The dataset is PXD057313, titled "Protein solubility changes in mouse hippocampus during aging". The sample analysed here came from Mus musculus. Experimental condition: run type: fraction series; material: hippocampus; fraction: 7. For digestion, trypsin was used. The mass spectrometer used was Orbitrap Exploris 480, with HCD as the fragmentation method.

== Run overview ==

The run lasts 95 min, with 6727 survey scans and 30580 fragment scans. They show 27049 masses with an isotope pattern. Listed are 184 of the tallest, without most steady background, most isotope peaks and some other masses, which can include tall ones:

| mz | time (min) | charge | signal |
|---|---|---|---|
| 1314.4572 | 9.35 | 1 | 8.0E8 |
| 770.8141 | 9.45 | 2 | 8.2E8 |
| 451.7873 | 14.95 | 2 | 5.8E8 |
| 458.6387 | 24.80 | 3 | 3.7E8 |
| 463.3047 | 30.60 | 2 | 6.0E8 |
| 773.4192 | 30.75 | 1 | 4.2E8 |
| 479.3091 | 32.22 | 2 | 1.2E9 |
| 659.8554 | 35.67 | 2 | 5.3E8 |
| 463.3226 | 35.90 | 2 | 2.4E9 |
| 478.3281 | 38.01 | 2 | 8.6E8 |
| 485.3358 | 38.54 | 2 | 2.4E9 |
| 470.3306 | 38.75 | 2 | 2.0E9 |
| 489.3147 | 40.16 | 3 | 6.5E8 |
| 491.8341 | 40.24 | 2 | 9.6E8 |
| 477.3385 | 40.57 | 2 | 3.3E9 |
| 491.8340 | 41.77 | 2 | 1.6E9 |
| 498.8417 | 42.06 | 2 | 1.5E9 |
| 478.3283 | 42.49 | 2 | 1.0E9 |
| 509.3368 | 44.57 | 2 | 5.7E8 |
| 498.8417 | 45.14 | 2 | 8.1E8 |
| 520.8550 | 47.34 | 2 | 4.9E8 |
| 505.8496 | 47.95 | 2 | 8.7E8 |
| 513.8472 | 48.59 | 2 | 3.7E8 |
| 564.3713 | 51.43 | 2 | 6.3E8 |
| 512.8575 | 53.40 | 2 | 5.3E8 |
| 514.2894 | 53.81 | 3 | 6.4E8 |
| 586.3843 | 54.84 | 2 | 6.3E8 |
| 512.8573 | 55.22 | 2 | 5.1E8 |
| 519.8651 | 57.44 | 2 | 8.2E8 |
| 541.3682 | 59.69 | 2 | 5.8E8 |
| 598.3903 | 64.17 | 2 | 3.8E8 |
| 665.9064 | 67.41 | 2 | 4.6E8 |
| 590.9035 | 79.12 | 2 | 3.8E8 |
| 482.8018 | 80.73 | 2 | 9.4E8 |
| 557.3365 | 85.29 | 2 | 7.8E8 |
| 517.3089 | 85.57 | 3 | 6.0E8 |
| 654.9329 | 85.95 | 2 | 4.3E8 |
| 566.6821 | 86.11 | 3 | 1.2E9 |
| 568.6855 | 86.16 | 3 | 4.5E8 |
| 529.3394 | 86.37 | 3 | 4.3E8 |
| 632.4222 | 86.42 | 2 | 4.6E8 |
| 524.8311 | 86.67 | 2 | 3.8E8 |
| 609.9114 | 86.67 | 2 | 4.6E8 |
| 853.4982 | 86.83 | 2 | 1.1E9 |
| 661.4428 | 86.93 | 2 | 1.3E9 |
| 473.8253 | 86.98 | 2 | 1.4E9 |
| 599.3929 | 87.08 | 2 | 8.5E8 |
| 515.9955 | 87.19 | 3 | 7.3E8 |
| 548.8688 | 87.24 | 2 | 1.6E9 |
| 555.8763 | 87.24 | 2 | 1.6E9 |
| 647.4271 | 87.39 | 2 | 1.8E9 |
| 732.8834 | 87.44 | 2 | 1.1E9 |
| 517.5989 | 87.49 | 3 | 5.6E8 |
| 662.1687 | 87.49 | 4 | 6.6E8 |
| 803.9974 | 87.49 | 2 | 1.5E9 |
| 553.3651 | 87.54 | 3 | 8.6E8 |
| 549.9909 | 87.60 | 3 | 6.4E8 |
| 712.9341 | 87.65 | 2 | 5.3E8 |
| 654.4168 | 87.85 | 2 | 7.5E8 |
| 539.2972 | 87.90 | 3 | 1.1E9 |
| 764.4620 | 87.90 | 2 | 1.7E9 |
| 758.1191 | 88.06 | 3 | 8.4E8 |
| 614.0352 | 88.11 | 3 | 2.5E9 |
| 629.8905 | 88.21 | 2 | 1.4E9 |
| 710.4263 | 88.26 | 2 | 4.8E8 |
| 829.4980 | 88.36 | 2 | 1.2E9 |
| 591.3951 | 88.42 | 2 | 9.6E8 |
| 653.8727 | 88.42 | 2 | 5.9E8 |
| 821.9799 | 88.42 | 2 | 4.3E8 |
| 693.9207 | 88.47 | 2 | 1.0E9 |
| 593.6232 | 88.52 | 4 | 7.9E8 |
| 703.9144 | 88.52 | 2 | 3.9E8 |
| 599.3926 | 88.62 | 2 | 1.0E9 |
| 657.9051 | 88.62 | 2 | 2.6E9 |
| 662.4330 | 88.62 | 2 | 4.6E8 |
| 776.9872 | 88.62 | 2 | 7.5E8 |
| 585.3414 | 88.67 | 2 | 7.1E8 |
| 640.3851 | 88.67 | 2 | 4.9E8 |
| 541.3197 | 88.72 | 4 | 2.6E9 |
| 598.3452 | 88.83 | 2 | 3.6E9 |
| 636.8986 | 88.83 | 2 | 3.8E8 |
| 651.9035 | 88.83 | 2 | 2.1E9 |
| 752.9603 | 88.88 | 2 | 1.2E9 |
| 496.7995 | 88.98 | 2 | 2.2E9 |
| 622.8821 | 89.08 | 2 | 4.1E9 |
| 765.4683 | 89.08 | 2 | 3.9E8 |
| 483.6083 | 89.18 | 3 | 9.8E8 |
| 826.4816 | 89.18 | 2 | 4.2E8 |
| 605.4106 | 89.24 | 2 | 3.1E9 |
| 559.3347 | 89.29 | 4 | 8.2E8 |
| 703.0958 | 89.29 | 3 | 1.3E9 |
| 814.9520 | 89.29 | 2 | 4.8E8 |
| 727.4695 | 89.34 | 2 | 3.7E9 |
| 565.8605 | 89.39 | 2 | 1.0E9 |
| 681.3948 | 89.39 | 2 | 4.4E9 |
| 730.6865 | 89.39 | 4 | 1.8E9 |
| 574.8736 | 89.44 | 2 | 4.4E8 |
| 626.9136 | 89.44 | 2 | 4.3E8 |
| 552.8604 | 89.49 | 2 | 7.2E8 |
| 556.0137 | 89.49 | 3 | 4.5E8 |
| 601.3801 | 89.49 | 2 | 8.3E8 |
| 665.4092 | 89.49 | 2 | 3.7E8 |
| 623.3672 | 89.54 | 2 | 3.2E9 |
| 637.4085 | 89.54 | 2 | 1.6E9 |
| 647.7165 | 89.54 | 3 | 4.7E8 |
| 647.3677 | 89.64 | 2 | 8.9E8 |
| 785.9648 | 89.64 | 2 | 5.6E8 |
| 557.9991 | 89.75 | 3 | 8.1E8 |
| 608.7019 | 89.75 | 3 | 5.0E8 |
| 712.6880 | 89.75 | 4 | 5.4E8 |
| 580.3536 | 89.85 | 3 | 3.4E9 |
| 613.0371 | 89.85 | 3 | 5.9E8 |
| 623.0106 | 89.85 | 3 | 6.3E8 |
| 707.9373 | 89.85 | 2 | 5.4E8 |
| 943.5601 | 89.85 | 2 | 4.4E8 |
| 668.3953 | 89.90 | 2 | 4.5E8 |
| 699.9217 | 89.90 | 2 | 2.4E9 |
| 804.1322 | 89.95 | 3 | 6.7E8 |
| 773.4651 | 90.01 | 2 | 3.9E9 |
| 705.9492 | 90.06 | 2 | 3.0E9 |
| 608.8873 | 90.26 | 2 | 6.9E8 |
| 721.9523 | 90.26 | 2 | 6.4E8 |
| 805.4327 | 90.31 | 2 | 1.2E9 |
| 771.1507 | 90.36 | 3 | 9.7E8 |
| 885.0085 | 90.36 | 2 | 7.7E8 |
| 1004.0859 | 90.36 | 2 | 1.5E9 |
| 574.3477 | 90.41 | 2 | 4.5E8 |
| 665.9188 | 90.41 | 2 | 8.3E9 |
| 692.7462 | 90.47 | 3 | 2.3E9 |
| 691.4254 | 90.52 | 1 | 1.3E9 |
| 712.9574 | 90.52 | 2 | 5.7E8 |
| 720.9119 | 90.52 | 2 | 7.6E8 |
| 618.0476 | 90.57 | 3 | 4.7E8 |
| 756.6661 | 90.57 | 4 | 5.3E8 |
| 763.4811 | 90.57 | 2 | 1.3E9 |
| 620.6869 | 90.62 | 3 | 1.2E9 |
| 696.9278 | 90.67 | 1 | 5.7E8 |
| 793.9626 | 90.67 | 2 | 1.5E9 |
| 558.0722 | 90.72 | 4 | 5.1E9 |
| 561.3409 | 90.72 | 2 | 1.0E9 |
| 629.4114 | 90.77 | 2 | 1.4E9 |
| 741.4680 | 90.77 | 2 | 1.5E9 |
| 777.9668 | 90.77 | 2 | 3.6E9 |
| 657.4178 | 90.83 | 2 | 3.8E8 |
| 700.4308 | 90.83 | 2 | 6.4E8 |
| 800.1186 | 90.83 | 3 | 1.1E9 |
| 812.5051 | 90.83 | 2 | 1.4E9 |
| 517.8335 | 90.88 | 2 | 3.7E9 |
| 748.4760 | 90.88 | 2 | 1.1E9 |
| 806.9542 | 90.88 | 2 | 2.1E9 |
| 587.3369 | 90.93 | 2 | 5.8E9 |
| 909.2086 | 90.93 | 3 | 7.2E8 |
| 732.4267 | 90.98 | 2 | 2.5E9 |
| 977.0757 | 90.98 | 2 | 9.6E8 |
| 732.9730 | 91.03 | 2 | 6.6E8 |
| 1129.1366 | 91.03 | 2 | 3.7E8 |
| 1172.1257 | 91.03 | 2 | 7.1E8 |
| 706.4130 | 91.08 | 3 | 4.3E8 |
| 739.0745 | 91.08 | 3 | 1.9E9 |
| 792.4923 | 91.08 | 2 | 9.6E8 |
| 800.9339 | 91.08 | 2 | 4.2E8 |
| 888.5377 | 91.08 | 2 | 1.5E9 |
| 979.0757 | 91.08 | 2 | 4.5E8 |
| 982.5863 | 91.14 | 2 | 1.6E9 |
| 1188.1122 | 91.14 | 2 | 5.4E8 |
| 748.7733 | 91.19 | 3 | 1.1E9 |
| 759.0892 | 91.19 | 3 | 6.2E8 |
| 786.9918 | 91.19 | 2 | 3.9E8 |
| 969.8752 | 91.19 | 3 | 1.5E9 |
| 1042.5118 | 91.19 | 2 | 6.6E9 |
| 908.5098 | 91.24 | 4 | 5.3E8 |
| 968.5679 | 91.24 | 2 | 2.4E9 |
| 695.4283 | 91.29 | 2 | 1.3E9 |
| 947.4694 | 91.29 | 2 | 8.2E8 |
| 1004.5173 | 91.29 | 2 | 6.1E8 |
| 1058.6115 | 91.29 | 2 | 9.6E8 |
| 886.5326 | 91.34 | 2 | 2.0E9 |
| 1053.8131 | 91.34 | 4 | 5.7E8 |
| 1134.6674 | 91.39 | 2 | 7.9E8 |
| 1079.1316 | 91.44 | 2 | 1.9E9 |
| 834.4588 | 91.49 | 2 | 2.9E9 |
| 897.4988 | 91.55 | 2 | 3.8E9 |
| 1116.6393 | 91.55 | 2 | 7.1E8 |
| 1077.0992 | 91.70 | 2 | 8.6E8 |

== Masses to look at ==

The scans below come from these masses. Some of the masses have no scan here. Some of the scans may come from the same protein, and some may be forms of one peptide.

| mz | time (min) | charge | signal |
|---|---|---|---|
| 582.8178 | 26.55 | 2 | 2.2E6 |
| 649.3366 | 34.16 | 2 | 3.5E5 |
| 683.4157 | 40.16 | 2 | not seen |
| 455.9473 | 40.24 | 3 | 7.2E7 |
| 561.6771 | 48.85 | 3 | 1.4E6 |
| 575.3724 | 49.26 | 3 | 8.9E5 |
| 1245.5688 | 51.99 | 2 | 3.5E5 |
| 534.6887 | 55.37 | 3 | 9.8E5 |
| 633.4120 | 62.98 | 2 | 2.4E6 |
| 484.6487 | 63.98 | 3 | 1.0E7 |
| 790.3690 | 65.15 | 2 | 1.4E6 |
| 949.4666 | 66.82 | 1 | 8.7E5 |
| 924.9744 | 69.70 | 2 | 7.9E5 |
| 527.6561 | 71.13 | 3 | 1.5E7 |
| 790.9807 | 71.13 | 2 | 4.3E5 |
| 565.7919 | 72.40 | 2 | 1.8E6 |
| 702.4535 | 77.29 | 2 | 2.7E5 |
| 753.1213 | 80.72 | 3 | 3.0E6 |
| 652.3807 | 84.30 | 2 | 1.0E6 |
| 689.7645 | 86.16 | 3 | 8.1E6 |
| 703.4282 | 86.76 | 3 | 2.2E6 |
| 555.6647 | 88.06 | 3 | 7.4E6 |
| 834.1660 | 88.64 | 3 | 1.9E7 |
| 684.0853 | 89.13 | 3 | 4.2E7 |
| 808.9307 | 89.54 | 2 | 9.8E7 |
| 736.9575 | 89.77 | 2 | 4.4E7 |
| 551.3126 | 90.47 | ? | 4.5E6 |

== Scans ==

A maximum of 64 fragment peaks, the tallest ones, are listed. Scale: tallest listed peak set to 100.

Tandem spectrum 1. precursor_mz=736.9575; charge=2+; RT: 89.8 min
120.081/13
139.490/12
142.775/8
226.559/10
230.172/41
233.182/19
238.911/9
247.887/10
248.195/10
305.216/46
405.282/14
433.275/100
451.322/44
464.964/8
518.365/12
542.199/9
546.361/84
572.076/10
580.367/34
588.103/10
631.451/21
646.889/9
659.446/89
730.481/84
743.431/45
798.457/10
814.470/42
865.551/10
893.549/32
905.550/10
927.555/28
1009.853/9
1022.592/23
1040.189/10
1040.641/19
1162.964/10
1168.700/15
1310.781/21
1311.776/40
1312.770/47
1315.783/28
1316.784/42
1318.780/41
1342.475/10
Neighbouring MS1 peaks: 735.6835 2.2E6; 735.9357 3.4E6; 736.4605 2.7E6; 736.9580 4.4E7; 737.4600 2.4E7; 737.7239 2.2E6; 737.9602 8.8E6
Peak labels:
451.322,y1
580.367,y2
743.431,y3
814.470,y4
927.555,y5
1040.641,y6
433.275,b1
546.361,b2
659.446,b3
730.481,b4
893.549,b5
1022.592,b6
405.282,a1
518.365,a2
631.451,a3
865.551,a5
305.216,tag ion
Hits:
#1 [+304.2071]-QLLAYEK[+304.2071], 99%

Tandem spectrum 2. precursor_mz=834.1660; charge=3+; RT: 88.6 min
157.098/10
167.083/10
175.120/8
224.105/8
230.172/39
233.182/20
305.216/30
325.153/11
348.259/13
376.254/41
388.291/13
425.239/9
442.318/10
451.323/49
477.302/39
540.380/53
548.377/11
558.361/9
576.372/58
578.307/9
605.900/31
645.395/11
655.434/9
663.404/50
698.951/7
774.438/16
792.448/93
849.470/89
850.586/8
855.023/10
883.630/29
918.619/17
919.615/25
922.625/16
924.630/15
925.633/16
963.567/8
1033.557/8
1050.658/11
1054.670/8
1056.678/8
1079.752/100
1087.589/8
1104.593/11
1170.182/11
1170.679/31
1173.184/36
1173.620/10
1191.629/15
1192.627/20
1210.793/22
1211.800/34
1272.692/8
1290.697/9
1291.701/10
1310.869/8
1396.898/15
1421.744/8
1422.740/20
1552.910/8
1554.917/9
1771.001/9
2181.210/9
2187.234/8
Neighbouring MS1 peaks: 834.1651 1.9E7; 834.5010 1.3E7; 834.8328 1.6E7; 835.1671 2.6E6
Peak labels:
451.323,y1
883.630,y2
442.318,y2++
1079.752,y4
540.380,y4++
1210.793,y5
605.900,y5++
655.434,y6++
1396.898,y7
698.951,y7++
855.023,y11++
376.254,b1
477.302,b2
576.372,b3
663.404,b4
792.448,b5
849.470,b6
1033.557,b8
1104.593,b9
1191.629,b10
1290.697,b11
1421.744,b12
558.361,b3-H2O
645.395,b4-H2O
774.438,b5-H2O
1173.620,b10-H2O
1272.692,b11-H2O
348.259,a1
548.377,a3
305.216,tag ion
1192.627,b10 iso1
1291.701,b11 iso1
Hits:
#1 [+304.2071]-ATVSEGPSASVMPVK[+304.2071]K[+304.2071], 99%

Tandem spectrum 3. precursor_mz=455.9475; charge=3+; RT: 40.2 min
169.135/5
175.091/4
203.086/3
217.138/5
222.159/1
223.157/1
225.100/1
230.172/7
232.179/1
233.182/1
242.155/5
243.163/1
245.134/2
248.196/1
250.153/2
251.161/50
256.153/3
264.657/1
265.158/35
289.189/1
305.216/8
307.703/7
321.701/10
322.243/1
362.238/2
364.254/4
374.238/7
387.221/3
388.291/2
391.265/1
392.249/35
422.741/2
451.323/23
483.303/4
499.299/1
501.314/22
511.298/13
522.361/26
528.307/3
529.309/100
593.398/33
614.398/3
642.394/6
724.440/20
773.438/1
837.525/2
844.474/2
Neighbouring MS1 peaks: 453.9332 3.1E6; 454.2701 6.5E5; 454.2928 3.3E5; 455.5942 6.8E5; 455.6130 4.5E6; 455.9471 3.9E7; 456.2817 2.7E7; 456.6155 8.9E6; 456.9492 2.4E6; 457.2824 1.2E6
Peak labels:
451.323,y1
522.361,y2
593.398,y3
724.440,y4
837.525,y5
392.249,b1
529.309,b2
265.158,b2++
642.394,b3
321.701,b3++
773.438,b4
387.221,b4++
844.474,b5
422.741,b5++
511.298,b2-H2O
256.153,b2-H2O++
364.254,a1
501.314,a2
614.398,a3
175.091,MA-CO internal
203.086,MA internal
217.138,IM-CO internal
245.134,IM internal
305.216,tag ion
Hits:
#1 [+304.2071]-SHIMAAK[+304.2071], 99%

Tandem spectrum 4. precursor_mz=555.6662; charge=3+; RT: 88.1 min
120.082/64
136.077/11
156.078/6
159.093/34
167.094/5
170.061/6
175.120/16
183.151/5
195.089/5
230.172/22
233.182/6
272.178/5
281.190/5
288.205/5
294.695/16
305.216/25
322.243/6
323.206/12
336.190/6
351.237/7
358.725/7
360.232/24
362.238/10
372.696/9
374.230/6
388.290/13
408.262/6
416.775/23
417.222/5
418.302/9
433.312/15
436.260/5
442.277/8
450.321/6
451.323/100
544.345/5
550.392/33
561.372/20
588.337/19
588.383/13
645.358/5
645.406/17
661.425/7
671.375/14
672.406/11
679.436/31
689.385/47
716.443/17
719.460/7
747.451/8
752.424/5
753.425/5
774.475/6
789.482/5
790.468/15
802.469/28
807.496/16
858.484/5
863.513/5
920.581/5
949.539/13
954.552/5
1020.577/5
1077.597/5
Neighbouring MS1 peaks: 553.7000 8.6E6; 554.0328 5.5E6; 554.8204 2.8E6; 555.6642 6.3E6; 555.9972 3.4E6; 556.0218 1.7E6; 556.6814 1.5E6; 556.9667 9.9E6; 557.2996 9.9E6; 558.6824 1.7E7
Peak labels:
451.323,y1
588.383,y2
294.695,y2++
645.406,y3
323.206,y3++
716.443,y4
358.725,y4++
863.513,y5
362.238,b1
588.337,b3
689.385,b4
802.469,b5
949.539,b6
1020.577,b7
1077.597,b8
433.312,y1-H2O
671.375,b4-H2O
774.475,a5
167.094,GH-CO internal
195.089,GH internal
120.082,immonium F
305.216,tag ion
Hits:
#1 [+304.2071]-GPETLFAGHK[+304.2071], 90%

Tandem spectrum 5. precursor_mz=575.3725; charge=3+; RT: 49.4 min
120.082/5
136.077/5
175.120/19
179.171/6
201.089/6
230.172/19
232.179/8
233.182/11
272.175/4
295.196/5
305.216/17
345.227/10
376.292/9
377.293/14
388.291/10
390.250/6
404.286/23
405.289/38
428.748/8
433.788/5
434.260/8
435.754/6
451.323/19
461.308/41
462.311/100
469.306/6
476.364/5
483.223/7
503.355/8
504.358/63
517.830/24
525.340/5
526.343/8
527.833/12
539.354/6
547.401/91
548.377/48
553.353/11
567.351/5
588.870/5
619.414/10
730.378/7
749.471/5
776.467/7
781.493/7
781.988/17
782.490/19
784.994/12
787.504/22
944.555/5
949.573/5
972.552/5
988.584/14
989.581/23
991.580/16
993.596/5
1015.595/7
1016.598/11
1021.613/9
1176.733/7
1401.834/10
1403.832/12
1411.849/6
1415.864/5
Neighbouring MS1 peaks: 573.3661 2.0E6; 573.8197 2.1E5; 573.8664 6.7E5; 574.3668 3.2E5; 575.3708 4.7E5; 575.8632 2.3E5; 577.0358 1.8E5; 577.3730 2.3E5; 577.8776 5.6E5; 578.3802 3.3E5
Peak labels:
451.323,y1
548.377,y2
619.414,y3
787.504,y5
434.260,b1
433.788,b2++
469.306,b3++
517.830,b4++
553.353,b5++
1176.733,b6
588.870,b6++
305.216,tag ion
Hits:
#1 [+304.2071]-EK[+304.2071]APAAPK[+304.2071], 99%

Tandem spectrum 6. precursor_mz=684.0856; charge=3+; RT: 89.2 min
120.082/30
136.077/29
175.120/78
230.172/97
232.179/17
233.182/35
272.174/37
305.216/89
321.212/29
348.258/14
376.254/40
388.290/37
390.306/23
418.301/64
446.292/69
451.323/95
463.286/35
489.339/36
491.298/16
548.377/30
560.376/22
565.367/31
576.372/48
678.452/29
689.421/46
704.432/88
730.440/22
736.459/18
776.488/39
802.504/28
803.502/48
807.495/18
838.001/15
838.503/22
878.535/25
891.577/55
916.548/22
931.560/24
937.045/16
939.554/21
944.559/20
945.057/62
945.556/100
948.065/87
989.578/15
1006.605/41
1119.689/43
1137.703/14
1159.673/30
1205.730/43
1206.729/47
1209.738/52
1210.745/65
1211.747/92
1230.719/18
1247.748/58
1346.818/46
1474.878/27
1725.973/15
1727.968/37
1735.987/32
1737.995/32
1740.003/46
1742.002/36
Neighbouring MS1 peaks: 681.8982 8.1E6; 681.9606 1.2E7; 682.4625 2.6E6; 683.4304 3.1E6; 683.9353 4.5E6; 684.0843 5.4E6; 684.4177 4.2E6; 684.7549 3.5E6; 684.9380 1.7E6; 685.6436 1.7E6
Peak labels:
175.120,y1
891.577,y5
446.292,y5++
1006.605,y6
1119.689,y7
1247.748,y8
1346.818,y9
1474.878,y10
838.001,y12++
376.254,b1
463.286,b2
576.372,b3
704.432,b4
803.502,b5
931.560,b6
1159.673,b8
1230.719,b9
989.578,y6-NH3
348.258,a1
548.377,a3
305.216,tag ion
838.503,y12++ iso1
Hits:
#1 [+304.2071]-ASLQVQLDAVNK[+304.2071]R, 99%

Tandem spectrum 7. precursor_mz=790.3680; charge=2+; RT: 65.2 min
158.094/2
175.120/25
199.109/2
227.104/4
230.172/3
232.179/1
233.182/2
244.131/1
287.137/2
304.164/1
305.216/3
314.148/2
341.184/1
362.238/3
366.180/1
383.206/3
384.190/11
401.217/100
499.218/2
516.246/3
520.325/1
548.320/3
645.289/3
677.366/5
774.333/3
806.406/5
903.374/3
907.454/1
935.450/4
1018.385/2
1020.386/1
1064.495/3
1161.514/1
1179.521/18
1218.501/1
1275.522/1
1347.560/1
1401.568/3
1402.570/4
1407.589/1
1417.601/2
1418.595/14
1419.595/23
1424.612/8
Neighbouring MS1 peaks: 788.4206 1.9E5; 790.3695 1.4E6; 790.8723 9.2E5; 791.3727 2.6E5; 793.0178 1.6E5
Peak labels:
175.120,y1
304.164,y2
401.217,y3
516.246,y4
645.289,y5
774.333,y6
903.374,y7
1218.501,y9
362.238,b1
548.320,b2
677.366,b3
806.406,b4
935.450,b5
1064.495,b6
1179.521,b7
158.094,y1-NH3
287.137,y2-NH3
383.206,y3-H2O
384.190,y3-NH3
499.218,y4-NH3
1161.514,b7-H2O
520.325,a2
907.454,a5
199.109,PE-CO internal
227.104,PE internal
305.216,tag ion
Hits:
#1 [+304.2071]-GWEEEEDPER, 99%

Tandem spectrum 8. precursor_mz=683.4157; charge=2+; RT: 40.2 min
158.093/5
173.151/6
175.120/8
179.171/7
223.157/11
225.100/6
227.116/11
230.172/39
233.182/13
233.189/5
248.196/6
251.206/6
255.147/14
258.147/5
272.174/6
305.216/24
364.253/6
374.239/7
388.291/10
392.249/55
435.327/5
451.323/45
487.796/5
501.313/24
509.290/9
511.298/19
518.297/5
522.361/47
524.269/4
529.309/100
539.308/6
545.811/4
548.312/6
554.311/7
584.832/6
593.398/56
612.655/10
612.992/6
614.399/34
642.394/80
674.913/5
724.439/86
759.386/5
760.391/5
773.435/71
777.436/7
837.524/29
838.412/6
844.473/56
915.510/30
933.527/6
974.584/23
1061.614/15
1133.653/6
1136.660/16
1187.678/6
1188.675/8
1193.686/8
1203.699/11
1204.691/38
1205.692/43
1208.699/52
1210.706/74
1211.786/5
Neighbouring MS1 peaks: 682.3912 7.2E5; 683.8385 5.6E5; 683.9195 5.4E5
The same neutral mass as scan 3, at another charge and at about the same time. Shared peaks include scan 3's b3, b4, b5, y1, y2, y3, y4 and y5.
Peak labels:
451.323,y1
522.361,y2
593.398,y3
724.439,y4
837.524,y5
974.584,y6
487.796,y6++
392.249,b1
529.309,b2
642.394,b3
773.435,b4
844.473,b5
915.510,b6
511.298,b2-H2O
364.253,a1
501.313,a2
614.399,a3
305.216,tag ion
Hits:
#1 [+304.2071]-SHIMAAK[+304.2071], 99%

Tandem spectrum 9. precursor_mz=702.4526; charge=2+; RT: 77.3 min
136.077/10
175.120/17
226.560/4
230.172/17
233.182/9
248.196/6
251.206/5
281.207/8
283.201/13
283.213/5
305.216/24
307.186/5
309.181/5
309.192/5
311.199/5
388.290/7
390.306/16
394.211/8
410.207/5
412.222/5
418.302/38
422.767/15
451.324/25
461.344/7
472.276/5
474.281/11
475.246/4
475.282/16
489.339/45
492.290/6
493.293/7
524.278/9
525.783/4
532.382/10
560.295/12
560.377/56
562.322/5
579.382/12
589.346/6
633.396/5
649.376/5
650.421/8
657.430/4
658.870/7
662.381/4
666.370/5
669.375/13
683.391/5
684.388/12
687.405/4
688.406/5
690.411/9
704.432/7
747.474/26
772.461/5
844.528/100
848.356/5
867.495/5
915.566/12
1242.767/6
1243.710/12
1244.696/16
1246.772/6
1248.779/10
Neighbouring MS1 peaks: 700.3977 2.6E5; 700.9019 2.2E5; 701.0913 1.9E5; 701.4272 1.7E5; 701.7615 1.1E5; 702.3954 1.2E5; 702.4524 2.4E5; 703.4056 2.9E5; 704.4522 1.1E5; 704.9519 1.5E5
Peak labels:
451.324,y1
579.382,y2
650.421,y3
747.474,y4
844.528,y5
422.767,y5++
915.566,y6
418.302,b1
489.339,b2
560.377,b3
657.430,b4
633.396,y3-NH3
390.306,a1
461.344,a2
532.382,a3
394.211,PPAQ internal
305.216,tag ion
Hits:
#1 [+304.2071]-LAAPPAQK[+304.2071], 99%

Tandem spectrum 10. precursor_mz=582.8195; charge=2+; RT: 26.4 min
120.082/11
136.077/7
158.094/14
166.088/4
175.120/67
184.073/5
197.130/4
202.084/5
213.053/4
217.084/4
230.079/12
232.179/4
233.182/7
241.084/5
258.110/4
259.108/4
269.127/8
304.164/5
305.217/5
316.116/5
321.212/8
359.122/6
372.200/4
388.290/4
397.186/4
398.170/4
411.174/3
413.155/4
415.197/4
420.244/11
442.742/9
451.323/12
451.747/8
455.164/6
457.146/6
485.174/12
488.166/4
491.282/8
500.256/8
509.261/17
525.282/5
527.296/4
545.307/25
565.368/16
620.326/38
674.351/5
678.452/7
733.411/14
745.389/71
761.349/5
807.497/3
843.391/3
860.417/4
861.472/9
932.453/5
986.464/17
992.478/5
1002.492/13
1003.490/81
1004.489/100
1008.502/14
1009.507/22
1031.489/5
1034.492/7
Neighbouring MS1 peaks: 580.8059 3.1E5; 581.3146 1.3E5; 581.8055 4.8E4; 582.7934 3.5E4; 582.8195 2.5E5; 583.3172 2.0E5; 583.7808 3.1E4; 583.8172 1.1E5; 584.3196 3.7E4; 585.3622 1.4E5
Peak labels:
175.120,y1
304.164,y2
545.307,y4
674.351,y5
745.389,y6
420.244,b1
491.282,b2
620.326,b3
733.411,b4
861.472,b5
158.094,y1-NH3
415.197,y3-NH3
527.296,y4-H2O
305.217,tag ion
Hits:
#1 [+304.2071]-DAELQER, 98%

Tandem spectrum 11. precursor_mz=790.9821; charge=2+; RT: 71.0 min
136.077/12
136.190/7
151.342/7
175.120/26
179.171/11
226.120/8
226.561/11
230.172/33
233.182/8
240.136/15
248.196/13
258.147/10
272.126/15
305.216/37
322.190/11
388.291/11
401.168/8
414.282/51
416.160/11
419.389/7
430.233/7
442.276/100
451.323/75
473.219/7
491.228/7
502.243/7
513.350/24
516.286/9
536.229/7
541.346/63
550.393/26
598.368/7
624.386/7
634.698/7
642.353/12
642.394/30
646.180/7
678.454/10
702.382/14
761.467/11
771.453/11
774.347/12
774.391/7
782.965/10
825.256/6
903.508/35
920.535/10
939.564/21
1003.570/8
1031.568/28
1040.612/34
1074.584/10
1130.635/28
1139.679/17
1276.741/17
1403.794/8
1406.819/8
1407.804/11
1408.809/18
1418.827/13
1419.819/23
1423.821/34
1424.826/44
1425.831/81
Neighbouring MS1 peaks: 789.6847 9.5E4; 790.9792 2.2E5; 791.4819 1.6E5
Peak labels:
451.323,y1
550.393,y2
678.454,y3
939.564,y5
1040.612,y6
1139.679,y7
442.276,b1
541.346,b2
642.394,b3
903.508,b5
1031.568,b6
516.286,b6++
1130.635,b7
624.386,b3-H2O
771.453,b4-H2O
414.282,a1
513.350,a2
1003.570,a6
491.228,TFNQ internal
305.216,tag ion
Hits:
#1 [+304.2071]-HVTFNQVK[+304.2071], 99%

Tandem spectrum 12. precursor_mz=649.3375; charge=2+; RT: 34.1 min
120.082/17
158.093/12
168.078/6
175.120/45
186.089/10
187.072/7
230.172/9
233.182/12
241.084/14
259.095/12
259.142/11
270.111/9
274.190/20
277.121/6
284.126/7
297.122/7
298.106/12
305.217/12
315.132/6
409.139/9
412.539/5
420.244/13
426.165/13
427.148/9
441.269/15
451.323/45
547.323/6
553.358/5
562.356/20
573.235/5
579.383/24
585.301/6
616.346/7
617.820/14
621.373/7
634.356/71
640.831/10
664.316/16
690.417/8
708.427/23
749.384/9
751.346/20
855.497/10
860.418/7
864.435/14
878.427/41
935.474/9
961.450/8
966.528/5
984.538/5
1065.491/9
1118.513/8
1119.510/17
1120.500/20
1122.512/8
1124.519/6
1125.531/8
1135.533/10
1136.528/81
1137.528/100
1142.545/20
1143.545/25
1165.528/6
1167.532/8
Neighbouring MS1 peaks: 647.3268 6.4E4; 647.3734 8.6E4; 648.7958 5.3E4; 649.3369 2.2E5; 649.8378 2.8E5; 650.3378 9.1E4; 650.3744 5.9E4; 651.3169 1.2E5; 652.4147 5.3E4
Peak labels:
175.120,y1
547.323,y5
634.356,y6
749.384,y7
878.427,y8
420.244,b1
664.316,b3
751.346,b4
864.435,b5
935.474,b6
158.093,y1-NH3
259.142,y2-NH3
616.346,y6-H2O
860.418,y8-H2O
305.217,tag ion
Hits:
#1 [+304.2071]-DEDSLASTR, 99%

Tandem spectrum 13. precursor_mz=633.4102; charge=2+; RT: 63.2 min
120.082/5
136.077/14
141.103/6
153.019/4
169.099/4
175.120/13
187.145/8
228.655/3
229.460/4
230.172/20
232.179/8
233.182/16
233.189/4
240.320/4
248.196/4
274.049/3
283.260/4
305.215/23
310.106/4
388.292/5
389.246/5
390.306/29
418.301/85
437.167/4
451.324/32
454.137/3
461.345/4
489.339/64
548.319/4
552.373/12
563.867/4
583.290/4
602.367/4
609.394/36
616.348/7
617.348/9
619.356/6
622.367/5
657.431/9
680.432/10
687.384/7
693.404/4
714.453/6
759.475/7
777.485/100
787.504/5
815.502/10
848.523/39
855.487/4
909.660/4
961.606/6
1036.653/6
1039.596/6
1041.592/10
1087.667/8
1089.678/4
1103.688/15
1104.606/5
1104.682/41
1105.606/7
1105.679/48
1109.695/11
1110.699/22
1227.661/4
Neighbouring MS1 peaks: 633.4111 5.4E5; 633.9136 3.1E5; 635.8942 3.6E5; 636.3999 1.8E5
Peak labels:
451.324,y1
552.373,y2
609.394,y3
680.432,y4
777.485,y5
389.246,y5++
848.523,y6
418.301,b1
489.339,b2
657.431,b4
714.453,b5
815.502,b6
759.475,y5-H2O
390.306,a1
461.345,a2
787.504,a6
141.103,AP-CO internal
169.099,AP internal
305.215,tag ion
Hits:
#1 [+304.2071]-LAPAGTK[+304.2071], 99%

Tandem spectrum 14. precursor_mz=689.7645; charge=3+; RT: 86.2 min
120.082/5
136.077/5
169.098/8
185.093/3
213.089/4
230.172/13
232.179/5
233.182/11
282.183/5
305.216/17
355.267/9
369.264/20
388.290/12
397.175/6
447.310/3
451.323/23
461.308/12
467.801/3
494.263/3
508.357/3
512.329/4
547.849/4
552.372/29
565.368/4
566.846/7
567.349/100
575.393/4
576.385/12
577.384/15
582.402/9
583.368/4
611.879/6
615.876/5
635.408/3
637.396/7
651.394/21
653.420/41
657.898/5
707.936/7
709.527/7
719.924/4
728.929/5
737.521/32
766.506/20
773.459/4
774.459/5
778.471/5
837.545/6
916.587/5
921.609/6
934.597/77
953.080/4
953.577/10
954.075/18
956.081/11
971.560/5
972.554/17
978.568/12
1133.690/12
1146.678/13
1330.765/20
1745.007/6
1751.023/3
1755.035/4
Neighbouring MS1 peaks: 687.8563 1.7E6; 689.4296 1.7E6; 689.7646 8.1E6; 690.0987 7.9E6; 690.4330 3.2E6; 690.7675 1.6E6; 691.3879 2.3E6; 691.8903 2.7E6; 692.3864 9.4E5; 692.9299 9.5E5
Peak labels:
451.323,y1
552.372,y2
653.420,y3
766.506,y4
837.545,y5
934.597,y6
467.801,y6++
1146.678,y8
1330.765,y10
737.521,b1
369.264,b1++
921.609,b3
461.308,b3++
1133.690,b5
567.349,b5++
615.876,b6++
651.394,b7++
707.936,b8++
635.408,y3-H2O
916.587,y6-H2O
709.527,a1
169.098,PA internal
185.093,PS internal
213.089,PD internal
282.183,PAL internal
397.175,PSPD internal
494.263,PDPAL internal
305.216,tag ion
Hits:
#1 [+304.2071]-K[+304.2071]PSPDPALTTK[+304.2071], 99%

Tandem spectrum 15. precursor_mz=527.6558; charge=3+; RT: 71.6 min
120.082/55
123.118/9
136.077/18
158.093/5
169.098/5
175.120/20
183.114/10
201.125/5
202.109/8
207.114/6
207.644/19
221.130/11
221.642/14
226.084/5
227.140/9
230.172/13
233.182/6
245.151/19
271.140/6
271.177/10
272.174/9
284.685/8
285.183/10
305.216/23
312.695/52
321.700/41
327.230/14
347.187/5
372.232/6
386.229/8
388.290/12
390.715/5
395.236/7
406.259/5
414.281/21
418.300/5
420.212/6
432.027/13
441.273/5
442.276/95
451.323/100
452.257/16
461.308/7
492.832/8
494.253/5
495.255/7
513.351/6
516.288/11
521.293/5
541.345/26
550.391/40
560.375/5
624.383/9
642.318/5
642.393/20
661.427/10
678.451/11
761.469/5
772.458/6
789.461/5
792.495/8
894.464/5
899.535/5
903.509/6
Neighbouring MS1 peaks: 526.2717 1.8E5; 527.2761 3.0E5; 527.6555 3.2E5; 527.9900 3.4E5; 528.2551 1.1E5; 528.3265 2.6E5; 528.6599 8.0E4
Same neutral mass as scan 11, at another charge. The peaks in common include scan 11's b1, b2, b3, b5, b6++, y1, y2 and y3.
Peak labels:
451.323,y1
550.391,y2
678.451,y3
792.495,y4
442.276,b1
221.642,b1++
541.345,b2
271.177,b2++
642.393,b3
321.700,b3++
789.461,b4
395.236,b4++
903.509,b5
452.257,b5++
516.288,b6++
661.427,y3-NH3
624.383,b3-H2O
312.695,b3-H2O++
386.229,b4-H2O++
414.281,a1
513.351,a2
761.469,a4
183.114,VT-H2O internal
201.125,VT internal
120.082,immonium F
305.216,tag ion
Hits:
#1 [+304.2071]-HVTFNQVK[+304.2071], 99%

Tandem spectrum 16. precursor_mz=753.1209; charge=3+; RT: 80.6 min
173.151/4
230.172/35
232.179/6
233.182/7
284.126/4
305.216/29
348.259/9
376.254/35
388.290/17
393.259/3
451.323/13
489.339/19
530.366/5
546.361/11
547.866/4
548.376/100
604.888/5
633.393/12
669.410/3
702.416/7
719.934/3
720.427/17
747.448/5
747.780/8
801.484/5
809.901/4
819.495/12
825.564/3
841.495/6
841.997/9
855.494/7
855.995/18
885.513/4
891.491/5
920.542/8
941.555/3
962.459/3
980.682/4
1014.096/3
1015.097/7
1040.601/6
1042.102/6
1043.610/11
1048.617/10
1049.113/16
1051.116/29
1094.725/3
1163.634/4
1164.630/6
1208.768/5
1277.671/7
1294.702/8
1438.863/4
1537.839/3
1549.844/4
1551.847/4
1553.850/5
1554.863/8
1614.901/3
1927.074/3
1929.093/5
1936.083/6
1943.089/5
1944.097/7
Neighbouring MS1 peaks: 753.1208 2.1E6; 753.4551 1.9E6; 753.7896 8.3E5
Peak labels:
451.323,y1
548.376,y2
980.682,y3
1094.725,y4
547.866,y4++
1208.768,y5
604.888,y5++
669.410,y6++
1438.863,y7
719.934,y7++
941.555,y12++
376.254,b1
489.339,b2
546.361,b3
633.393,b4
720.427,b5
819.495,b6
920.542,b7
1163.634,b9
1277.671,b10
855.494,b11++
530.366,y2-H2O
702.416,b5-H2O
801.484,b6-H2O
348.259,a1
747.448,precursor-NH3+++
305.216,tag ion
747.780,precursor-NH3+++ iso1
Hits:
#1 [+304.2071]-ALGSSVTENNK[+304.2071]PK[+304.2071], 99%

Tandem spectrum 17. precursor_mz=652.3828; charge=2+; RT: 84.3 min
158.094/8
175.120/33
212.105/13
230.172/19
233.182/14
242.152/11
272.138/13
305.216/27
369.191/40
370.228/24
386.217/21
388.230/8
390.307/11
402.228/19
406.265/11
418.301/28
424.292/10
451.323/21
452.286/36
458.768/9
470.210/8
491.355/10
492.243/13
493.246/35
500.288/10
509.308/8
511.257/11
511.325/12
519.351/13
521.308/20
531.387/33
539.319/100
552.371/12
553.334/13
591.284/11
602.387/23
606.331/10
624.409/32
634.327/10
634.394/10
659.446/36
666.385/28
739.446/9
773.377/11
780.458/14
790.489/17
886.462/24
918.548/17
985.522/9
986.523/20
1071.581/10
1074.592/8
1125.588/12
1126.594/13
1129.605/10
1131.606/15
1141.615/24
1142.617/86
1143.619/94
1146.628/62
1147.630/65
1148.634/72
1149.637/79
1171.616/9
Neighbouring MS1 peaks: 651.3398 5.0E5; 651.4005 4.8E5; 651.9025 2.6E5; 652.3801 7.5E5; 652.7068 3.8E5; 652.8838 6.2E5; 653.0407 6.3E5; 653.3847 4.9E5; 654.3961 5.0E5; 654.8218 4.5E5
Peak labels:
175.120,y1
386.217,y3
773.377,y6
886.462,y7
418.301,b1
531.387,b2
659.446,b3
790.489,b4
918.548,b5
158.094,y1-NH3
272.138,y2-NH3
369.191,y3-NH3
390.307,a1
305.216,tag ion
Hits:
#1 [+304.2071]-LIQMQPNR, 99%

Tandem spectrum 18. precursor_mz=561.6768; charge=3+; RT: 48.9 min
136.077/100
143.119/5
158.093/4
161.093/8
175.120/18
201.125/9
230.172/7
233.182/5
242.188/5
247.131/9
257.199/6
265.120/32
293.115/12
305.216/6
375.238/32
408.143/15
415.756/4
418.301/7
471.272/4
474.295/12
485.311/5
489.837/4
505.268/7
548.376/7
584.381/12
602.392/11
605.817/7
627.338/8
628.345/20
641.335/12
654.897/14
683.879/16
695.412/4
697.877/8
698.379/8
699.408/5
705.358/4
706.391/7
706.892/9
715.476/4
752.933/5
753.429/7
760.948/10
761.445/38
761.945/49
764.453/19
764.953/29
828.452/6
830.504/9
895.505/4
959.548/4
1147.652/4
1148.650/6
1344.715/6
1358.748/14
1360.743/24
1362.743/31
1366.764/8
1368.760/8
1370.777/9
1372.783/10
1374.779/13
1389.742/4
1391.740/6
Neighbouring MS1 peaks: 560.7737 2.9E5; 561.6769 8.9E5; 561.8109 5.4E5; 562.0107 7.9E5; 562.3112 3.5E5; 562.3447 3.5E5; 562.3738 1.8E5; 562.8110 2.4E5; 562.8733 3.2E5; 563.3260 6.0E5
Peak labels:
175.120,y1
375.238,y3
705.358,y6
418.301,b1
489.837,b3++
654.897,b6++
158.093,y1-NH3
305.216,tag ion
Hits:
#1 [+304.2071]-IK[+304.2071]QSQDLSR, 90%

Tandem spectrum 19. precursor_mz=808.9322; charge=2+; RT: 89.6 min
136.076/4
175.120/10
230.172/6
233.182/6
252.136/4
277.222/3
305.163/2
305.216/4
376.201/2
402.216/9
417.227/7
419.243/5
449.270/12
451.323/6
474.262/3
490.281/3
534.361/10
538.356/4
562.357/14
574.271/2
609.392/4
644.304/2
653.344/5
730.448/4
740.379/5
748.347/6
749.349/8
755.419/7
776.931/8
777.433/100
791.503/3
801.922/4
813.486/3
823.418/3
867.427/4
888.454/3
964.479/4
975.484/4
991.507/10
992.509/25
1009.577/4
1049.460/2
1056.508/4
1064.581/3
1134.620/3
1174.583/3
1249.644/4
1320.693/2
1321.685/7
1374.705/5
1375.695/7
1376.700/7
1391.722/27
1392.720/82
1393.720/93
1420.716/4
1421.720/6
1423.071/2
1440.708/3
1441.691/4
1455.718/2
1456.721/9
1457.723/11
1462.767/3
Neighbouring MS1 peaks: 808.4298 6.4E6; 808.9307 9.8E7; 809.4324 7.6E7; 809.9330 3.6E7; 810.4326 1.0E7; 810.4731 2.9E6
Peak labels:
175.120,y1
419.243,y3
490.281,y4
653.344,y5
740.379,y6
449.270,b2
562.357,b3
730.448,b5
305.163,y2-NH3
402.216,y3-NH3
823.418,y7-CH4SO
991.507,y9-CH4SO
813.486,b6-CH4SO
1134.620,b9-CH4SO
534.361,a3
776.931,precursor-CH4SO++
136.076,immonium Y
305.216,tag ion
Hits:
#1 [+304.2071]-GSIPAM[+15.9949]SYAPFR, 90%

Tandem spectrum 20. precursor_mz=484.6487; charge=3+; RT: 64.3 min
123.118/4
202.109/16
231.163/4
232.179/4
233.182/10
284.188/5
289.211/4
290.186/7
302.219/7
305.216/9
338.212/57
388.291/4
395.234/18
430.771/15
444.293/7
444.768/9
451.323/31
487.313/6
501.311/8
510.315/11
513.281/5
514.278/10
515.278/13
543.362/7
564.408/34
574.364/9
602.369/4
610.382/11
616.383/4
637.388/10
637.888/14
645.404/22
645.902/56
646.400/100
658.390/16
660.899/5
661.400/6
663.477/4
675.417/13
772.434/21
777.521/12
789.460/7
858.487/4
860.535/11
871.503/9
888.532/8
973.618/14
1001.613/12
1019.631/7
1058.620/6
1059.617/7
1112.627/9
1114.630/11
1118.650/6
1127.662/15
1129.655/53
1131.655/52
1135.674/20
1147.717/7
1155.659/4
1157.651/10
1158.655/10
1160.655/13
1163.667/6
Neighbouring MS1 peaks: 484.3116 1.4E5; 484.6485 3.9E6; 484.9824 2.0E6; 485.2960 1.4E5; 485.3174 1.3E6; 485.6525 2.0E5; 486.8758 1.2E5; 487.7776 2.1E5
Peak labels:
451.323,y1
564.408,y2
663.477,y3
777.521,y4
231.163,b1++
675.417,b3
338.212,b3++
789.460,b4
395.234,b4++
888.532,b5
444.768,b5++
1001.613,b6
501.311,b6++
487.313,y6-H2O++
543.362,b2-NH3
658.390,b3-NH3
772.434,b4-NH3
871.503,b5-NH3
860.535,a5
973.618,a6
305.216,tag ion
Hits:
#1 [+304.2071]-RVDNVLK[+304.2071], 99%

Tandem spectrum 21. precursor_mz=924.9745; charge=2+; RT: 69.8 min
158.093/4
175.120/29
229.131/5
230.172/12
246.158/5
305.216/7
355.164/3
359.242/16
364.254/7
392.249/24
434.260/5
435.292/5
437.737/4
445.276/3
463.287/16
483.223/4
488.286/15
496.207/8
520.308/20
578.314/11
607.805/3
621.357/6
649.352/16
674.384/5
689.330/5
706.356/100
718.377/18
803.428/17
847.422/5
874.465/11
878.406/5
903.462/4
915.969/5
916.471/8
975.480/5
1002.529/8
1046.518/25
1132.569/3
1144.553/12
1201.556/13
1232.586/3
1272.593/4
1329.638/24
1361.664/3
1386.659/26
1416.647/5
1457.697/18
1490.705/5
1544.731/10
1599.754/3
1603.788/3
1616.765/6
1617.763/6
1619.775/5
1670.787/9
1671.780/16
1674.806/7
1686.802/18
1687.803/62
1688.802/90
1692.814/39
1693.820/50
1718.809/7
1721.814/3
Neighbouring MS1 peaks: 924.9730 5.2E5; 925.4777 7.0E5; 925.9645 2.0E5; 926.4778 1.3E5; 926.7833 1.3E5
Peak labels:
175.120,y1
246.158,y2
359.242,y3
488.286,y4
718.377,y6
847.422,y7
975.480,y8
1046.518,y9
1232.586,y11
1329.638,y12
1386.659,y13
1457.697,y14
392.249,b1
463.287,b2
520.308,b3
674.384,b5
803.428,b6
874.465,b7
1002.529,b8
1361.664,b11
1490.705,b12
1603.788,b13
158.093,y1-NH3
229.131,y2-NH3
445.276,b2-H2O
364.254,a1
435.292,a2
915.969,precursor-H2O++
355.164,PGEA internal
483.223,PGEAQ internal
305.216,tag ion
916.471,precursor-H2O++ iso1
Hits:
#1 [+304.2071]-SAGPGEAQETEELAR, 99%

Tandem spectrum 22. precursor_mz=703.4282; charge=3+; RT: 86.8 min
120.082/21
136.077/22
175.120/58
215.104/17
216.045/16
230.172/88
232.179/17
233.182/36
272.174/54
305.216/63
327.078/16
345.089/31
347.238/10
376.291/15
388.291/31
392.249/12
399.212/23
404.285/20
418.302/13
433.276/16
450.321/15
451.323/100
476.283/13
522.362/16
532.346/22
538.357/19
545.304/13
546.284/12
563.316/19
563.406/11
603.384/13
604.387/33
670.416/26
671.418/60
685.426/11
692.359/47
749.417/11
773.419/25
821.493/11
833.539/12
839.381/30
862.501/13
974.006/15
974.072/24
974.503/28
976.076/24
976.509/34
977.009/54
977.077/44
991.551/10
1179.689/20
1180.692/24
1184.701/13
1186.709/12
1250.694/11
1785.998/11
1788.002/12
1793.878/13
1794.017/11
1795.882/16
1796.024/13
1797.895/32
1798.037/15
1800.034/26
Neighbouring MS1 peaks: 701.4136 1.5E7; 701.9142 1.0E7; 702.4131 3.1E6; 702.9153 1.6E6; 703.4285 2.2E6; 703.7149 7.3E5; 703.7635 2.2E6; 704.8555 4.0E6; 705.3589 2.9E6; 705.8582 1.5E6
Peak labels:
451.323,y1
522.362,y2
685.426,y3
392.249,b1
749.417,b5
862.501,b6
991.551,b7
136.077,immonium Y
305.216,tag ion
Hits:
#1 [+304.2071]-SQGTALEK[+304.2071]YAK[+304.2071], 99%

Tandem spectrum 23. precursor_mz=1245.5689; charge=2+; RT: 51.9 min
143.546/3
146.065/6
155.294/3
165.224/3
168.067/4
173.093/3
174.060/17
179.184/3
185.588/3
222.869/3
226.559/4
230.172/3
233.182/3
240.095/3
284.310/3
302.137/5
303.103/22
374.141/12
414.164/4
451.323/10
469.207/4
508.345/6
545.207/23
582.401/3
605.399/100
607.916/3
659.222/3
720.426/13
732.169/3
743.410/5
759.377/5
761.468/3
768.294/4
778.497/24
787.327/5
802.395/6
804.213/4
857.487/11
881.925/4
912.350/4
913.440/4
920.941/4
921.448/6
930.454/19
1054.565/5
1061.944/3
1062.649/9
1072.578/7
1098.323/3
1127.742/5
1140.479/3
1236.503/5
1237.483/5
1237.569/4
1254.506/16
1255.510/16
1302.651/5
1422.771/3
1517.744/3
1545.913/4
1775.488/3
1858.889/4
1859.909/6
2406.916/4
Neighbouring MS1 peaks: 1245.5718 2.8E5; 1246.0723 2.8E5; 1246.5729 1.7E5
Peak labels:
451.323,y1
508.345,y2
605.399,y3
720.426,y4
857.487,y5
1072.578,y7
802.395,y13++
1858.889,y16
174.060,b1
303.103,b2
374.141,b3
545.207,b5
1054.565,y7-H2O
920.941,y16-H2O++
921.448,y16-NH3++
146.065,a1
Hits:
#1 [+42.0106]-MEANGSPGTSGSANDSQHDPGK[+304.2071], 99%

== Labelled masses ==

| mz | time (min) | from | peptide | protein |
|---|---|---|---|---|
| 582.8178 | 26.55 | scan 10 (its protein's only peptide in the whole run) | [+304.2071]-DAELQER | Fgd4 (or a close relative) (rests on one peptide) |
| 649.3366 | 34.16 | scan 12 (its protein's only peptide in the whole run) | [+304.2071]-DEDSLASTR | Trmt10c (rests on one peptide) |
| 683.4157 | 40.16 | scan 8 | [+304.2071]-SHIMAAK[+304.2071] | Cct5 |
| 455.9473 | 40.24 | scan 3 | [+304.2071]-SHIMAAK[+304.2071] | Cct5 |
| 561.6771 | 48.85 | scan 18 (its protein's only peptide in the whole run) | [+304.2071]-IK[+304.2071]QSQDLSR | Mtfr1l (rests on one peptide) |
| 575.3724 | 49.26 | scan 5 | [+304.2071]-EK[+304.2071]APAAPK[+304.2071] | Nrxn2 |
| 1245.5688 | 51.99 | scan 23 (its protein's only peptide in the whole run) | [+42.0106]-MEANGSPGTSGSANDSQHDPGK[+304.2071] | Msi2 (rests on one peptide) |
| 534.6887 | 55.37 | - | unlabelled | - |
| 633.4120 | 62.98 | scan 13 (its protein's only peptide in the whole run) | [+304.2071]-LAPAGTK[+304.2071] | Cacna1b (rests on one peptide) |
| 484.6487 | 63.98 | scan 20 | [+304.2071]-RVDNVLK[+304.2071] | Syngap1 |
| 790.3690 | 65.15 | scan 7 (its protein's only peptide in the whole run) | [+304.2071]-GWEEEEDPER | Sart1 (rests on one peptide) |
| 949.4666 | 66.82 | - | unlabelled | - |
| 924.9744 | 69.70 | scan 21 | [+304.2071]-SAGPGEAQETEELAR | Celsr2 |
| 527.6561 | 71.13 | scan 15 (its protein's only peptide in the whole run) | [+304.2071]-HVTFNQVK[+304.2071] | Wars1 (rests on one peptide) |
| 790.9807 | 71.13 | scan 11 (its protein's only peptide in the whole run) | [+304.2071]-HVTFNQVK[+304.2071] | Wars1 (rests on one peptide) |
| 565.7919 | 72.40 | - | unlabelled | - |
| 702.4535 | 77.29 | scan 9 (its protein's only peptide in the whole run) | [+304.2071]-LAAPPAQK[+304.2071] | Pold3 (rests on one peptide) |
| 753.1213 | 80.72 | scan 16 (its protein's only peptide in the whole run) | [+304.2071]-ALGSSVTENNK[+304.2071]PK[+304.2071] | Mia3 (rests on one peptide) |
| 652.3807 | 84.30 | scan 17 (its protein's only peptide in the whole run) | [+304.2071]-LIQMQPNR | Tex10 (rests on one peptide) |
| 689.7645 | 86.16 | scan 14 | [+304.2071]-K[+304.2071]PSPDPALTTK[+304.2071] | Celsr2 |
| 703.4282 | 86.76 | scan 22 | [+304.2071]-SQGTALEK[+304.2071]YAK[+304.2071] | Mdh1 |
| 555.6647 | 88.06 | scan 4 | [+304.2071]-GPETLFAGHK[+304.2071] | Nrxn2 |
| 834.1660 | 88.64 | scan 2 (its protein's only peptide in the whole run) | [+304.2071]-ATVSEGPSASVMPVK[+304.2071]K[+304.2071] | Pip5k1a (rests on one peptide) |
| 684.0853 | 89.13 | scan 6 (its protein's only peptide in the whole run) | [+304.2071]-ASLQVQLDAVNK[+304.2071]R | Trim2 (rests on one peptide) |
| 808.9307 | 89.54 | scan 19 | [+304.2071]-GSIPAM[+15.9949]SYAPFR | Syngap1 |
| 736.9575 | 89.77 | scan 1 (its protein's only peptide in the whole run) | [+304.2071]-QLLAYEK[+304.2071] | Appl2 (rests on one peptide) |
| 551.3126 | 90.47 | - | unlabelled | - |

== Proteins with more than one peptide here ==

- Scans 4 and 5: 2 peptides of Neurexin-2 (Nrxn2, E9Q7X7). These scans cover residues 808-817 and 1688-1695 of its 1710 residues.
- Scans 14 and 21: 2 peptides of Cadherin EGF LAG seven-pass G-type receptor 2 (Celsr2, Q9R0M0). These scans cover residues 2218-2232 and 2627-2637 of its 2919 residues.
- Scans 19 and 20: 2 peptides of Ras/Rap GTPase-activating protein SynGAP (Syngap1, F6SEU4). These scans cover residues 11-22 and 259-265 of its 1340 residues.